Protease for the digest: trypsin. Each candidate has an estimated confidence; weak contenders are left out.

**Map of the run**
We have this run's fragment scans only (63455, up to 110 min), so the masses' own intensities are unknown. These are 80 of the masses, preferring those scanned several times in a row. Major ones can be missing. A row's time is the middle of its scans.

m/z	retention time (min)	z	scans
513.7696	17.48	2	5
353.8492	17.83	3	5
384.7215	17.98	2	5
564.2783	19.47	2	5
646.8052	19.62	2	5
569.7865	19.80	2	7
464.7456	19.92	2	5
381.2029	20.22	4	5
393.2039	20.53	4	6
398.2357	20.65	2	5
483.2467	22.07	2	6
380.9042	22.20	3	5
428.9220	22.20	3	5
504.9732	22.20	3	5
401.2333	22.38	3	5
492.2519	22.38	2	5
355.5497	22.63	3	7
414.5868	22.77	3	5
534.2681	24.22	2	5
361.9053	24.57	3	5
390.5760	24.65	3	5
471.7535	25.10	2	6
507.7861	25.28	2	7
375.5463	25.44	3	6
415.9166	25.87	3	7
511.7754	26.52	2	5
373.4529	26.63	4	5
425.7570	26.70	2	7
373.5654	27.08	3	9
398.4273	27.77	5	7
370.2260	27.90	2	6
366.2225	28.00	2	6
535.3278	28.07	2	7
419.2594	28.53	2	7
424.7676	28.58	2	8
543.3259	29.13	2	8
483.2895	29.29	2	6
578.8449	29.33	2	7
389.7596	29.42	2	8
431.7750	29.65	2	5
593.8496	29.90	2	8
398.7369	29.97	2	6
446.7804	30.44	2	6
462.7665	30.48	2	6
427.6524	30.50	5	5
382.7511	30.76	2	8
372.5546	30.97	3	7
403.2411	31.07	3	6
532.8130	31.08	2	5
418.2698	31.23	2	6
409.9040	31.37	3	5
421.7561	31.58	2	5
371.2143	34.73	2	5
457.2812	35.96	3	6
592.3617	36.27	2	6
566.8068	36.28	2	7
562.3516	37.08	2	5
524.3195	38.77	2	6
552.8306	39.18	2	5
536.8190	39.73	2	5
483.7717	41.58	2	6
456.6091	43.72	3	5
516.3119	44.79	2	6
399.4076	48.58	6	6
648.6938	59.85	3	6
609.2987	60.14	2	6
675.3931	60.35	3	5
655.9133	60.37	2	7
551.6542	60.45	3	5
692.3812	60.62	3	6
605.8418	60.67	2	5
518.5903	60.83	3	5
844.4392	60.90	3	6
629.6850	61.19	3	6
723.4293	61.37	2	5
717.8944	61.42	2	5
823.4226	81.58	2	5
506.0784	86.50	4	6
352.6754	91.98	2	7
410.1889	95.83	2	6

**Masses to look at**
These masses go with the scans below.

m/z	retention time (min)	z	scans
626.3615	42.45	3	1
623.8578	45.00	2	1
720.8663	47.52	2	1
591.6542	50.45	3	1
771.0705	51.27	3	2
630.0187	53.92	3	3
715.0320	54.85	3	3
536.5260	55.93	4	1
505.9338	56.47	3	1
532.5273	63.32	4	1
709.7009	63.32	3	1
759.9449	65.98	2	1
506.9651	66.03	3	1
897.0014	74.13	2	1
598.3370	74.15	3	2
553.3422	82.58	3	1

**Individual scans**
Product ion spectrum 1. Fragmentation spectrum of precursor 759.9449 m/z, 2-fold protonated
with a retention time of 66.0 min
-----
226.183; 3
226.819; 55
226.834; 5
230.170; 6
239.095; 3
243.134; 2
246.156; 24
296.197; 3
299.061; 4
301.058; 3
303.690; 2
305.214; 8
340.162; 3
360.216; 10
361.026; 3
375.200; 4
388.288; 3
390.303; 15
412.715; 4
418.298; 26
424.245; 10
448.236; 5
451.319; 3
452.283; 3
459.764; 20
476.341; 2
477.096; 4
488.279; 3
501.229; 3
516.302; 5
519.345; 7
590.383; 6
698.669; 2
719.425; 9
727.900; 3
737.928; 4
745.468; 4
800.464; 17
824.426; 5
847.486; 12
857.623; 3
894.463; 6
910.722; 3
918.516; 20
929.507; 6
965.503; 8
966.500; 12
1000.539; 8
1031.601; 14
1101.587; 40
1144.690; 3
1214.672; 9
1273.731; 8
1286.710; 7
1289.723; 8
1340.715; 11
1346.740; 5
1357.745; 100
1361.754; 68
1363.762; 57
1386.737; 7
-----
Ranking:
#1 [TMTpro]-ITAEQALIEAR, probability 99%
Marked peaks:
- y(2), 246.156
- y(3), 375.200
- y(4), 488.279
- y(7), 800.464
- y(8), 929.507
- y(9), 1000.539
- y(10), 1101.587
- b(1), 418.298
- b(2), 519.345
- b(3), 590.383
- b(4), 719.425
- b(5), 847.486
- b(6), 918.516
- b(7), 1031.601
- b(8), 1144.690
- b(9), 1273.731
- a(1), 390.303
- cleaved tag, 305.214

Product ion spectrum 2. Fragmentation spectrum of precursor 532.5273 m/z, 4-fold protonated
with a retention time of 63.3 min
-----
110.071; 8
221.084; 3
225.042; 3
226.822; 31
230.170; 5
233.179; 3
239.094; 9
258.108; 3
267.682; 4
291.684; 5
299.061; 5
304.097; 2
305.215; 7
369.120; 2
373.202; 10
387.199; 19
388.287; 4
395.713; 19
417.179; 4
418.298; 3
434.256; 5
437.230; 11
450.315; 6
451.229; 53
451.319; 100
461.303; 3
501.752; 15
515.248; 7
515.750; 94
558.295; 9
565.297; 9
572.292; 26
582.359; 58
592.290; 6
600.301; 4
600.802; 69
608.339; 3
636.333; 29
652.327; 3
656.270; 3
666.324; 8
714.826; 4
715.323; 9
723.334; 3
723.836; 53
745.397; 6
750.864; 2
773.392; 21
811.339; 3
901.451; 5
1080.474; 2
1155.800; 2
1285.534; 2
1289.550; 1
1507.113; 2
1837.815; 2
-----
Ranking:
#1 [TMTpro]-EMAHQELGMDVMK[TMTpro], probability 99%
Marked peaks:
- y(1), 451.319
- y(2), 582.359
- y(2)++, 291.684
- b(1), 434.256
- b(2), 565.297
- b(3), 636.333
- b(4), 773.392
- b(4)++, 387.199
- b(5), 901.451
- b(5)++, 451.229
- b(6)++, 515.750
- b(7)++, 572.292
- b(8)++, 600.802
- b(9)++, 666.324
- b(10)++, 723.836
- b(8)-NH3++, 592.290
- b(10)-H2O++, 714.826
- b(10)-NH3++, 715.323
- a(3), 608.339
- a(4), 745.397
- int QE, 258.108
- int GMD, 304.097
- int LGMD, 417.179
- immonium H, 110.071
- cleaved tag, 305.215

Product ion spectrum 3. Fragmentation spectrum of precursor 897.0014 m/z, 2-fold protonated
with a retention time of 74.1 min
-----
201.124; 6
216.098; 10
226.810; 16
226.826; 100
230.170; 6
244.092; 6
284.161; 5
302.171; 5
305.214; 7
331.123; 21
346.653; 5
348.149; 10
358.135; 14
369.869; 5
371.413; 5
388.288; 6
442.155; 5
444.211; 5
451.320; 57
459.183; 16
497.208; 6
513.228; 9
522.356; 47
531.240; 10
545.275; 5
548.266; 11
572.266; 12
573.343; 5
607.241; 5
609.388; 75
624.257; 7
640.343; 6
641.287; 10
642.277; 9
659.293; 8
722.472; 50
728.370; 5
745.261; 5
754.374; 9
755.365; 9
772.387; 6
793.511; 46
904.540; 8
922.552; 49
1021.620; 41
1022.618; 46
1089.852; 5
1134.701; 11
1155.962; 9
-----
Ranking:
#1 SLTNDQIVEALSAK[TMTpro], probability 99%
Marked peaks:
- y(1), 451.320
- y(2), 522.356
- y(3), 609.388
- y(4), 722.472
- y(5), 793.511
- y(6), 922.552
- y(7), 1021.620
- y(8), 1134.701
- b(2), 201.124
- b(3), 302.171
- b(5), 531.240
- b(6), 659.293
- b(7), 772.387
- y(6)-H2O, 904.540
- b(3)-H2O, 284.161
- b(5)-H2O, 513.228
- b(6)-H2O, 641.287
- b(6)-NH3, 642.277
- b(7)-H2O, 754.374
- b(7)-NH3, 755.365
- int TN, 216.098
- int DQ, 244.092
- int TND, 331.123
- int NDQ, 358.135
- int LTND, 444.211
- int TNDQ, 459.183
- cleaved tag, 305.214
- y(7) isotope, 1022.618

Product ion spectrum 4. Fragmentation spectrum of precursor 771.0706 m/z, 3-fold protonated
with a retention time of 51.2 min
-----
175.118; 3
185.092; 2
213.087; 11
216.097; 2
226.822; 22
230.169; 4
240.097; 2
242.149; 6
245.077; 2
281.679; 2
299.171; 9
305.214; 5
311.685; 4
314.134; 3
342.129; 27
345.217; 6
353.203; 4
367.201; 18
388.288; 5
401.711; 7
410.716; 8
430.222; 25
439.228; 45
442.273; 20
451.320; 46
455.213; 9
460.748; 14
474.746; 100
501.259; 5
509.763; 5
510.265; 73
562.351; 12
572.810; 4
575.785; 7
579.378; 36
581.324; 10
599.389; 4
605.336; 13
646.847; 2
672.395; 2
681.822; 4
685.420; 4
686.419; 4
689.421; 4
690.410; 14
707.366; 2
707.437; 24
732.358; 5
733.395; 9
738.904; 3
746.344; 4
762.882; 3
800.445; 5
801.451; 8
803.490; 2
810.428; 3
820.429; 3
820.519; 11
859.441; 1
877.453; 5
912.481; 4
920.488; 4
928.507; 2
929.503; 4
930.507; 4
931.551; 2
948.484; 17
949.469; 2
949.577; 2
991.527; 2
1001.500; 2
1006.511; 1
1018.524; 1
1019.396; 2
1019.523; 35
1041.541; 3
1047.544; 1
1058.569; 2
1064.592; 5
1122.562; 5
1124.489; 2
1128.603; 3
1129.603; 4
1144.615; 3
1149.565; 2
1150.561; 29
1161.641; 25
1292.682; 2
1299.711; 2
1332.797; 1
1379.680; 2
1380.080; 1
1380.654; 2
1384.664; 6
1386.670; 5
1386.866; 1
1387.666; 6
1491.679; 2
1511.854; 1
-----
Ranking:
#1 [TMTpro]-HYQSGAAMPDELQQK[TMTpro], probability 99%
Marked peaks:
- y(1), 451.320
- y(2), 579.378
- y(3), 707.437
- y(4), 820.519
- y(6), 1064.592
- y(7), 1161.641
- y(7)++, 581.324
- y(8), 1292.682
- y(8)++, 646.847
- b(1), 442.273
- b(2), 605.336
- b(3), 733.395
- b(3)++, 367.201
- b(4), 820.429
- b(4)++, 410.716
- b(5), 877.453
- b(5)++, 439.228
- b(6), 948.484
- b(6)++, 474.746
- b(7), 1019.523
- b(7)++, 510.265
- b(8), 1150.561
- b(8)++, 575.785
- b(10)++, 681.822
- b(11), 1491.679
- b(11)++, 746.344
- y(2)-NH3, 562.351
- y(2)-NH3++, 281.679
- y(3)-H2O, 689.421
- y(3)-NH3, 690.410
- y(4)-NH3, 803.490
- y(5)-H2O, 931.551
- y(7)-NH3, 1144.615
- y(7)-NH3++, 572.810
- b(4)-H2O++, 401.711
- b(5)-H2O, 859.441
- b(5)-H2O++, 430.222
- b(7)-H2O++, 501.259
- a(6), 920.488
- a(7), 991.527
- a(8), 1122.562
- int PD-CO, 185.092
- int PD, 213.087
- int QS, 216.097
- int LQ, 242.149
- int DE, 245.077
- int PDE, 342.129
- int PDEL, 455.213
- cleaved tag, 305.214

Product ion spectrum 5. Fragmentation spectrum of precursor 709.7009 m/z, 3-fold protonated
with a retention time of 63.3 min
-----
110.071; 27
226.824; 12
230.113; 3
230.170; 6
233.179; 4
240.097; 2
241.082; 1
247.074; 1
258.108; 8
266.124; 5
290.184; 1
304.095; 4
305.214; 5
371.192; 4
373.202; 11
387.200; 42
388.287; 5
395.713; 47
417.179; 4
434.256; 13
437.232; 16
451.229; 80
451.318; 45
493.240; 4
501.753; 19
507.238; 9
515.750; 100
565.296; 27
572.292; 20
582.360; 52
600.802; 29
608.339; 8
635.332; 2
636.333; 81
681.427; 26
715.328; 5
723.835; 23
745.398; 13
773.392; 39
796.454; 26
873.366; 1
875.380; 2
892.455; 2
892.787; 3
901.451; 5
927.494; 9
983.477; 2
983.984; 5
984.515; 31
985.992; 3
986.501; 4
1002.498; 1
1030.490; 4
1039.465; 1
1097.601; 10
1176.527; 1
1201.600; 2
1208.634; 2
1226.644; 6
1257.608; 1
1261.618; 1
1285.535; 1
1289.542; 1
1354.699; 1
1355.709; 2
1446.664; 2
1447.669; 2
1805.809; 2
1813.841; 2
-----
The same neutral mass as scan 2, at another charge and at about the same time. Shared peaks include scan 2's b(5), b(5)++, b(6)++, b(7)++, b(8)++, b(10)++, y(1) and y(2).
Ranking:
#1 [TMTpro]-EMAHQELGMDVMK[TMTpro], probability 99%
Marked peaks:
- y(1), 451.318
- y(2), 582.360
- y(3), 681.427
- y(4), 796.454
- y(5), 927.494
- y(6), 984.515
- y(7), 1097.601
- y(8), 1226.644
- y(9), 1354.699
- b(1), 434.256
- b(2), 565.296
- b(3), 636.333
- b(4), 773.392
- b(4)++, 387.200
- b(5), 901.451
- b(5)++, 451.229
- b(6), 1030.490
- b(6)++, 515.750
- b(7)++, 572.292
- b(8)++, 600.802
- b(10), 1446.664
- b(10)++, 723.835
- y(8)-H2O, 1208.634
- b(6)-NH3++, 507.238
- b(10)-NH3++, 715.328
- a(3), 608.339
- a(4), 745.398
- a(6), 1002.498
- int QE-CO, 230.113
- int QE-H2O, 240.097
- int MD, 247.074
- int QE, 258.108
- int HQ, 266.124
- int GMD, 304.095
- int QEL, 371.192
- int LGMD, 417.179
- immonium H, 110.071
- cleaved tag, 305.214
- y(9) isotope, 1355.709
- b(10) isotope, 1447.669

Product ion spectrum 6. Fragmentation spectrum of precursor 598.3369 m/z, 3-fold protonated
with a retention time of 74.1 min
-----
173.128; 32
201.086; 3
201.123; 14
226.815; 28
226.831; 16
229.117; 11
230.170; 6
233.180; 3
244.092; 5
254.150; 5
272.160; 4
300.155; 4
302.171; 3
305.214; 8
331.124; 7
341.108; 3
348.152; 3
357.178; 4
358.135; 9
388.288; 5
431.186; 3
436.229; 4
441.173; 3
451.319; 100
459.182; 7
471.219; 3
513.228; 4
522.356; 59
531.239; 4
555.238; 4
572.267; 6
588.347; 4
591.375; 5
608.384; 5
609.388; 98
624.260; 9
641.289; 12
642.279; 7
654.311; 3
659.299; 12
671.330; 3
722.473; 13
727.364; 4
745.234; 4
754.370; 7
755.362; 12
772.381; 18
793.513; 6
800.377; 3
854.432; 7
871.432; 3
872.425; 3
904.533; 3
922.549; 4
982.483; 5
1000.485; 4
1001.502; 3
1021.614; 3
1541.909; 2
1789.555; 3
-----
Same neutral mass as scan 3, at another charge and at about the same time. Shared peaks include scan 3's b(7), y(1), y(2), y(3), y(4), y(5), y(6) and y(7).
Ranking:
#1 SLTNDQIVEALSAK[TMTpro], probability 99%
Marked peaks:
- y(1), 451.319
- y(2), 522.356
- y(3), 609.388
- y(4), 722.473
- y(5), 793.513
- y(6), 922.549
- y(7), 1021.614
- b(2), 201.123
- b(3), 302.171
- b(5), 531.239
- b(6), 659.299
- b(7), 772.381
- b(9), 1000.485
- y(3)-H2O, 591.375
- y(6)-H2O, 904.533
- b(5)-H2O, 513.228
- b(6)-H2O, 641.289
- b(7)-H2O, 754.370
- b(7)-NH3, 755.362
- b(8)-NH3, 854.432
- b(9)-H2O, 982.483
- a(2), 173.128
- int EA, 201.086
- int VE, 229.117
- int DQ, 244.092
- int ALS-H2O, 254.150
- int ALS, 272.160
- int VEA, 300.155
- int TND, 331.124
- int DQI, 357.178
- int NDQ, 358.135
- int TNDQ, 459.182
- int NDQI, 471.219
- cleaved tag, 305.214

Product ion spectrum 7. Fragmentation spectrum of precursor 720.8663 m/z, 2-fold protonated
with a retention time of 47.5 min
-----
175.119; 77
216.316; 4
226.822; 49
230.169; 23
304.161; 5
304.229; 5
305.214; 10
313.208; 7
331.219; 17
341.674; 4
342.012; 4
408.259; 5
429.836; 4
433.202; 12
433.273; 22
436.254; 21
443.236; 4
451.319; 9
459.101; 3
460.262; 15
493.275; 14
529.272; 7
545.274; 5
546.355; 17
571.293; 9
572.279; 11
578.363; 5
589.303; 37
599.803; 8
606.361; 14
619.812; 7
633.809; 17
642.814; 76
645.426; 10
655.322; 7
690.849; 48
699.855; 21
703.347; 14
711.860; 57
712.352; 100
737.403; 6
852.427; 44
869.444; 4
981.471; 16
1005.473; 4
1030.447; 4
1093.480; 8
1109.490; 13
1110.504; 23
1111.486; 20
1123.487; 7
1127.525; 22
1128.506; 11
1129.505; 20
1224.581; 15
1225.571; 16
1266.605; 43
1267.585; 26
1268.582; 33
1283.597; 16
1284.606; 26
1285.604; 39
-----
Ranking:
#1 [TMTpro]-MGIMDEERR, probability 99%
Marked peaks:
- y(1), 175.119
- y(2), 331.219
- y(3), 460.262
- y(4), 589.303
- y(8), 1005.473
- b(1), 436.254
- b(2), 493.275
- b(3), 606.361
- b(4), 737.403
- b(5), 852.427
- b(6), 981.471
- b(7), 1110.504
- b(8), 1266.605
- b(8)++, 633.809
- y(2)-H2O, 313.208
- y(3)-NH3, 443.236
- y(4)-H2O, 571.293
- y(4)-NH3, 572.279
- a(1), 408.259
- a(3), 578.363
- p-H2O++, 711.860
- p-NH3++, 712.352
- cleaved tag, 305.214

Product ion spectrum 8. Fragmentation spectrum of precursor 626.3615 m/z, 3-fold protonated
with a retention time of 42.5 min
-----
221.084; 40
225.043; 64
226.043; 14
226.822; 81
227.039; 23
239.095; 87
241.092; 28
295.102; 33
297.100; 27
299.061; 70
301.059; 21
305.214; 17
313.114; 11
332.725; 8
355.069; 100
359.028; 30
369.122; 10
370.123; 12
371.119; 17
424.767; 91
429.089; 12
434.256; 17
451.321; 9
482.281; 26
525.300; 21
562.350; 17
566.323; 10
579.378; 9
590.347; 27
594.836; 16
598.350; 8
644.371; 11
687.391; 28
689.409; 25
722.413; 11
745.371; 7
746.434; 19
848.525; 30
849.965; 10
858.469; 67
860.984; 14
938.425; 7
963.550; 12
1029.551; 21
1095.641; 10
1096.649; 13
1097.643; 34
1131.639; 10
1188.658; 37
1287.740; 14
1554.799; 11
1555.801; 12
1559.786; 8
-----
Ranking:
#1 [TMTpro]-EGVVGPAN[Deamidated]GSK[TMTpro]PR, probability 99%
Marked peaks:
- y(5), 848.525
- y(5)++, 424.767
- y(6), 963.550
- y(6)++, 482.281
- y(8), 1131.639
- y(8)++, 566.323
- y(9), 1188.658
- y(9)++, 594.836
- y(10), 1287.740
- y(10)++, 644.371
- y(12)++, 722.413
- b(1), 434.256
- b(3), 590.347
- b(4), 689.409
- b(5), 746.434
- b(8), 1029.551
- a(3), 562.350
- cleaved tag, 305.214

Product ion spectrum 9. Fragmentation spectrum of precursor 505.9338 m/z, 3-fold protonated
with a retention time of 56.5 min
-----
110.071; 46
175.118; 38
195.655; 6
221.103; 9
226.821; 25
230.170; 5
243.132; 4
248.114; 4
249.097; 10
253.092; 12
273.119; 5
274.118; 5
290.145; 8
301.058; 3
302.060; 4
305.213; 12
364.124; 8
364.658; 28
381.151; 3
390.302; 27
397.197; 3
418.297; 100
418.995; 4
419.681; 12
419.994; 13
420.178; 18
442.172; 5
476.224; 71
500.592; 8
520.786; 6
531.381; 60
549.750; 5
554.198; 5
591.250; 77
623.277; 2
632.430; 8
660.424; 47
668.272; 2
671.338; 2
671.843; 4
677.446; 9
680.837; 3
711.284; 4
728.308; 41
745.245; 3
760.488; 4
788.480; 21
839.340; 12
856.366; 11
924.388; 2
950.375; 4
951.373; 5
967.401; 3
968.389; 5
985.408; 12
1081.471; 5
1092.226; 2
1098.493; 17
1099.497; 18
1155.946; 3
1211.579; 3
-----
Ranking:
#1 [TMTpro]-ILEQHDWDR, probability 99%
Marked peaks:
- y(1), 175.118
- y(2), 290.145
- y(3), 476.224
- y(4), 591.250
- y(5), 728.308
- y(5)++, 364.658
- y(6), 856.366
- y(7), 985.408
- y(8), 1098.493
- y(8)++, 549.750
- b(1), 418.297
- b(2), 531.381
- b(3), 660.424
- b(4), 788.480
- b(6)++, 520.786
- b(8)++, 671.338
- y(2)-NH3, 273.119
- y(5)-NH3, 711.284
- y(6)-NH3, 839.340
- y(6)-H2O++, 419.681
- y(6)-NH3++, 420.178
- y(7)-H2O, 967.401
- y(7)-NH3, 968.389
- y(8)-NH3, 1081.471
- a(1), 390.302
- a(3), 632.430
- a(4), 760.488
- int LE, 243.132
- int HD, 253.092
- int QHD, 381.151
- int HDWD, 554.198
- immonium H, 110.071
- cleaved tag, 305.213
- y(8) isotope, 1099.497

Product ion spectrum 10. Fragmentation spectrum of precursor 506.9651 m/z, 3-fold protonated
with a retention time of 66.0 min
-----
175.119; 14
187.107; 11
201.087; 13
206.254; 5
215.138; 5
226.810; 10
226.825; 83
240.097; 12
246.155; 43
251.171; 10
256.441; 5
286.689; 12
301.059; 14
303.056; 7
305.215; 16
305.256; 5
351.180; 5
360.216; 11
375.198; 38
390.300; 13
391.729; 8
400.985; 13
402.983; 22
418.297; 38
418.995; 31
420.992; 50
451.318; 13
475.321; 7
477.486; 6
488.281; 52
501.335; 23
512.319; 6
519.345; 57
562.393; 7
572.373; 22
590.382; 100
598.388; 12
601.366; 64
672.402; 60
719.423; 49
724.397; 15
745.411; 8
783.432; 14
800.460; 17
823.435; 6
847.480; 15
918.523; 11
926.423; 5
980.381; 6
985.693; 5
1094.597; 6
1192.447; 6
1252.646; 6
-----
The same neutral mass as scan 1, in a different charge state and at about the same time. Shared peaks include scan 1's b(3), b(4), b(5), b(6), y(2), y(3), y(4) and y(7).
Ranking:
#1 [TMTpro]-ITAEQALIEAR, probability 99%
Marked peaks:
- y(1), 175.119
- y(2), 246.155
- y(3), 375.198
- y(4), 488.281
- y(5), 601.366
- y(6), 672.402
- y(7), 800.460
- b(1), 418.297
- b(2), 519.345
- b(3), 590.382
- b(4), 719.423
- b(5), 847.480
- b(6), 918.523
- y(7)-NH3, 783.432
- y(7)-H2O++, 391.729
- b(2)-H2O, 501.335
- b(3)-H2O, 572.373
- a(1), 390.300
- int AE, 201.087
- cleaved tag, 305.215

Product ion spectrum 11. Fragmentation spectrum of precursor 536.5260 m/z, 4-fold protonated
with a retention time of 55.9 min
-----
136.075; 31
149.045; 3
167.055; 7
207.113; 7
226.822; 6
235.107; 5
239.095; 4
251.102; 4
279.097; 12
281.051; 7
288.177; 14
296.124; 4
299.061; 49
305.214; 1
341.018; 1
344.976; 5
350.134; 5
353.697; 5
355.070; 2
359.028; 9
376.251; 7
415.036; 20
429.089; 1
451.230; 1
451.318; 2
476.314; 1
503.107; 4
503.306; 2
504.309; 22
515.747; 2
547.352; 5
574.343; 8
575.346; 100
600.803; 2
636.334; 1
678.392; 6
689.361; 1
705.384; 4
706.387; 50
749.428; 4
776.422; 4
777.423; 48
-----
Relative to scan 5, this peptide measures about 15.99 Da heavier. The peaks in common include scan 5's b(3), b(5)++, b(6)++, b(8)++ and y(1).
Ranking:
#1 [TMTpro]-EMAHQELGMDVM[Oxidation]K[TMTpro], probability 75%
#2 [TMTpro]-EMAHQELGM[Oxidation]DVMK[TMTpro], probability 15%
These differ only in where the modification sits.
Marked peaks, assuming the first:
- y(1), 451.318
- b(3), 636.334
- b(5)++, 451.230
- b(6)++, 515.747
- b(8)++, 600.803
- cleaved tag, 305.214

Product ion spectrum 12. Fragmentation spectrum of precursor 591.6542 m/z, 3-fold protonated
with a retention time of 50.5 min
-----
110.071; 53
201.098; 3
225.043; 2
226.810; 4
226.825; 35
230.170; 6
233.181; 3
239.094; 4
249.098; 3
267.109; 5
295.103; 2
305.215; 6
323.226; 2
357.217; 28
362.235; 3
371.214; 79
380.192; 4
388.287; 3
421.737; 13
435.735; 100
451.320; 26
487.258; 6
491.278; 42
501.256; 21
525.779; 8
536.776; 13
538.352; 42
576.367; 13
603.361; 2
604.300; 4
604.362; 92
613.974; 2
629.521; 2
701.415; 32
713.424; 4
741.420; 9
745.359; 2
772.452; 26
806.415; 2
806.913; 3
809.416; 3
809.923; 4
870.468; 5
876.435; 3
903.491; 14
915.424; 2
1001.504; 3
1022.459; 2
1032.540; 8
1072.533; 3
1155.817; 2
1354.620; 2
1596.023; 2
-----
Ranking:
#1 [TMTpro]-GELHEMAYSK[TMTpro], probability 99%
Marked peaks:
- y(1), 451.320
- y(2), 538.352
- y(3), 701.415
- y(4), 772.452
- y(5), 903.491
- y(6), 1032.540
- b(1), 362.235
- b(2), 491.278
- b(3), 604.362
- b(4), 741.420
- b(4)++, 371.214
- b(5), 870.468
- b(5)++, 435.735
- b(6), 1001.504
- b(6)++, 501.256
- b(7), 1072.533
- b(7)++, 536.776
- a(3), 576.367
- a(4), 713.424
- int HE-H2O, 249.098
- int HE, 267.109
- int ELH, 380.192
- immonium H, 110.071
- cleaved tag, 305.215

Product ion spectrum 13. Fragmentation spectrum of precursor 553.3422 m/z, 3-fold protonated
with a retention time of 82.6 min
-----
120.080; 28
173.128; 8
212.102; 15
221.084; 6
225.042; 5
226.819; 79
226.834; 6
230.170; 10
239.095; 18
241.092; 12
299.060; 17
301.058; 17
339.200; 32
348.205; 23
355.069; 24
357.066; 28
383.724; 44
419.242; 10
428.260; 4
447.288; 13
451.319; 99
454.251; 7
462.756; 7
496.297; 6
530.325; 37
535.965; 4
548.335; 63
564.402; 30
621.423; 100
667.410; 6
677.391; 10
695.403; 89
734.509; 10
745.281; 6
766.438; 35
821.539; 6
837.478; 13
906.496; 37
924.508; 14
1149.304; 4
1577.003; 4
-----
Ranking:
#1 [TMTpro]-AATFAASLGLK[TMTpro], probability 99%
Marked peaks:
- y(1), 451.319
- y(2), 564.402
- y(3), 621.423
- y(4), 734.509
- y(5), 821.539
- y(10)+++, 428.260
- b(2), 447.288
- b(3), 548.335
- b(4), 695.403
- b(5), 766.438
- b(6), 837.478
- b(7), 924.508
- b(3)-H2O, 530.325
- b(4)-H2O, 677.391
- b(7)-H2O, 906.496
- a(4), 667.410
- immonium F, 120.080

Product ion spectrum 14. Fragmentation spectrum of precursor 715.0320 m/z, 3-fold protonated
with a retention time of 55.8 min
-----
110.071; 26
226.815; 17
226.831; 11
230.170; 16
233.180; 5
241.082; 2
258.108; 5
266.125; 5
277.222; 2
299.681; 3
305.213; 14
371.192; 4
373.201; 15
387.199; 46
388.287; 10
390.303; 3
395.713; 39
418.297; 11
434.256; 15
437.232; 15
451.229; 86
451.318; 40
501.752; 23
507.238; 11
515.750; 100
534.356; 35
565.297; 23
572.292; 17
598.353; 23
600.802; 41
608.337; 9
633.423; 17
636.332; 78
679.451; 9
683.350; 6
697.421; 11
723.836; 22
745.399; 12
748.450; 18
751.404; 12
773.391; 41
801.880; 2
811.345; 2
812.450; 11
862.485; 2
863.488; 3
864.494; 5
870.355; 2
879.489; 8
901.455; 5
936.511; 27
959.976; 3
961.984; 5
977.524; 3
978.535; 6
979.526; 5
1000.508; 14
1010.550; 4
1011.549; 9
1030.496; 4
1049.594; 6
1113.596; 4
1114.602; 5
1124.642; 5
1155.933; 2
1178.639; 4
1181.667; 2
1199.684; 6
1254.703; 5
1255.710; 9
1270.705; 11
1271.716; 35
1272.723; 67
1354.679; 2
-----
Relative to scan 5, this peptide measures about 15.99 Da heavier. Shared peaks include that scan's b(5), b(5)++, b(6), b(6)++, b(7)++, b(8)++, b(10)++ and y(1). Shifted by that mass: scan 5's y(2) to 598.353, y(3) to 697.421, y(4) to 812.450, y(6) to 1000.508, y(7) to 1113.596.
Ranking:
#1 [TMTpro]-EMAHQELGMDVM[Oxidation]K[TMTpro], probability 99%
Marked peaks:
- y(1), 451.318
- y(2), 598.353
- y(2)++, 299.681
- y(3), 697.421
- y(4), 812.450
- y(6), 1000.508
- y(7), 1113.596
- b(1), 434.256
- b(2), 565.297
- b(3), 636.332
- b(4), 773.391
- b(4)++, 387.199
- b(5), 901.455
- b(5)++, 451.229
- b(6), 1030.496
- b(6)++, 515.750
- b(7)++, 572.292
- b(8)++, 600.802
- b(10)++, 723.836
- y(2)-CH4SO, 534.356
- y(3)-CH4SO, 633.423
- y(4)-CH4SO, 748.450
- y(5)-CH4SO, 879.489
- y(6)-CH4SO, 936.511
- y(7)-CH4SO, 1049.594
- y(8)-CH4SO, 1178.639
- b(6)-NH3++, 507.238
- a(3), 608.337
- a(4), 745.399
- int QE, 258.108
- int HQ, 266.125
- int QEL, 371.192
- immonium H, 110.071
- cleaved tag, 305.213
- y(7) isotope, 1114.602

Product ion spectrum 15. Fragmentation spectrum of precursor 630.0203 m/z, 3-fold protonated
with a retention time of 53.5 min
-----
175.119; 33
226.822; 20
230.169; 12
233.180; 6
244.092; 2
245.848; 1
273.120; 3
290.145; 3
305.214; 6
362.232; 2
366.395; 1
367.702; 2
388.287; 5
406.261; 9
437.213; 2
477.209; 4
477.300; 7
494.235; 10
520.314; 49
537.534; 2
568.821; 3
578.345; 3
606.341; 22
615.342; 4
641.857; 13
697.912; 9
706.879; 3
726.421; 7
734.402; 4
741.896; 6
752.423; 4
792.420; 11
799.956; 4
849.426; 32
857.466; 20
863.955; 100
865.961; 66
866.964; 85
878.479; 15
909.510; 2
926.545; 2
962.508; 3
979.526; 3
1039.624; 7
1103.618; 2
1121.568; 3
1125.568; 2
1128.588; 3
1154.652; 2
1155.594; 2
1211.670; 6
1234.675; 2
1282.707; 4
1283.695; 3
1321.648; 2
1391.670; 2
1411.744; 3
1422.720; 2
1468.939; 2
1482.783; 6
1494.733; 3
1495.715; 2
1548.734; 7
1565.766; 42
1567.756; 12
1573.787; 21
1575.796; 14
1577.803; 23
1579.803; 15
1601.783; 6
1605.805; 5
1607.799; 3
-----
Ranking:
#1 [TMTpro]-TAEAGDLK[TMTpro]GFDR, probability 99%
Marked peaks:
- y(1), 175.119
- y(2), 290.145
- y(3), 437.213
- y(4), 494.235
- y(5), 926.545
- y(6), 1039.624
- y(6)++, 520.314
- y(7), 1154.652
- y(8), 1211.670
- y(9), 1282.707
- y(9)++, 641.857
- y(10), 1411.744
- y(11), 1482.783
- y(11)++, 741.896
- b(1), 406.261
- b(2), 477.300
- b(3), 606.341
- b(5), 734.402
- b(6), 849.426
- b(7), 962.508
- b(8)++, 697.912
- b(9)++, 726.421
- b(10)++, 799.956
- b(11)++, 857.466
- y(2)-NH3, 273.120
- y(4)-NH3, 477.209
- y(5)-NH3, 909.510
- y(7)-H2O++, 568.821
- a(3), 578.345
- int AGD, 244.092
- int K[TMTpro]GFD, 752.423
- cleaved tag, 305.214

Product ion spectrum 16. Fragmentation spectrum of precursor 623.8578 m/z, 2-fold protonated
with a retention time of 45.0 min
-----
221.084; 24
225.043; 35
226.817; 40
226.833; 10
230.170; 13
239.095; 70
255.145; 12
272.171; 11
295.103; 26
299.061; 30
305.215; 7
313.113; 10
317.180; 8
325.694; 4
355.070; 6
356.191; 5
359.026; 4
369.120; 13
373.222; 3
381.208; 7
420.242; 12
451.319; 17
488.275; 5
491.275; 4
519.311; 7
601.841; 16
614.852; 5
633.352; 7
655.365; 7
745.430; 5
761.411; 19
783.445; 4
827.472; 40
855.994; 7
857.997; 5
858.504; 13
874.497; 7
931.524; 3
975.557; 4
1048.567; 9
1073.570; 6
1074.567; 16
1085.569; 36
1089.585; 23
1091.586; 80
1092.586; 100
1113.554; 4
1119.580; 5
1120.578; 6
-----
Ranking:
#1 [TMTpro]-DVNQLTPR, probability 99%
Marked peaks:
- y(2), 272.171
- y(3), 373.222
- y(7), 827.472
- b(1), 420.242
- b(2), 519.311
- b(3), 633.352
- b(4), 761.411
- b(5), 874.497
- b(6), 975.557
- y(2)-NH3, 255.145
- y(3)-NH3, 356.191
- p-H2O++, 614.852
- cleaved tag, 305.215

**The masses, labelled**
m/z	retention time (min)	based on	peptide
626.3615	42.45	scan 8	[TMTpro]-EGVVGPAN[Deamidated]GSK[TMTpro]PR
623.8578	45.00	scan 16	[TMTpro]-DVNQLTPR
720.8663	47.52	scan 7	[TMTpro]-MGIMDEERR
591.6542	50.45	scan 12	[TMTpro]-GELHEMAYSK[TMTpro]
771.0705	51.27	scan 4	[TMTpro]-HYQSGAAMPDELQQK[TMTpro]
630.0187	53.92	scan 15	[TMTpro]-TAEAGDLK[TMTpro]GFDR
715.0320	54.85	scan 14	[TMTpro]-EMAHQELGMDVM[Oxidation]K[TMTpro]
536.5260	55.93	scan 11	[TMTpro]-EMAHQELGMDVM[Oxidation]K[TMTpro] (site uncertain)
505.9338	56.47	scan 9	[TMTpro]-ILEQHDWDR
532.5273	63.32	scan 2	[TMTpro]-EMAHQELGMDVMK[TMTpro]
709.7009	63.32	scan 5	[TMTpro]-EMAHQELGMDVMK[TMTpro]
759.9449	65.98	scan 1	[TMTpro]-ITAEQALIEAR
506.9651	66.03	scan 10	[TMTpro]-ITAEQALIEAR
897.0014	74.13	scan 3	SLTNDQIVEALSAK[TMTpro]
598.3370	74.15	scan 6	SLTNDQIVEALSAK[TMTpro]
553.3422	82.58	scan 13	[TMTpro]-AATFAASLGLK[TMTpro]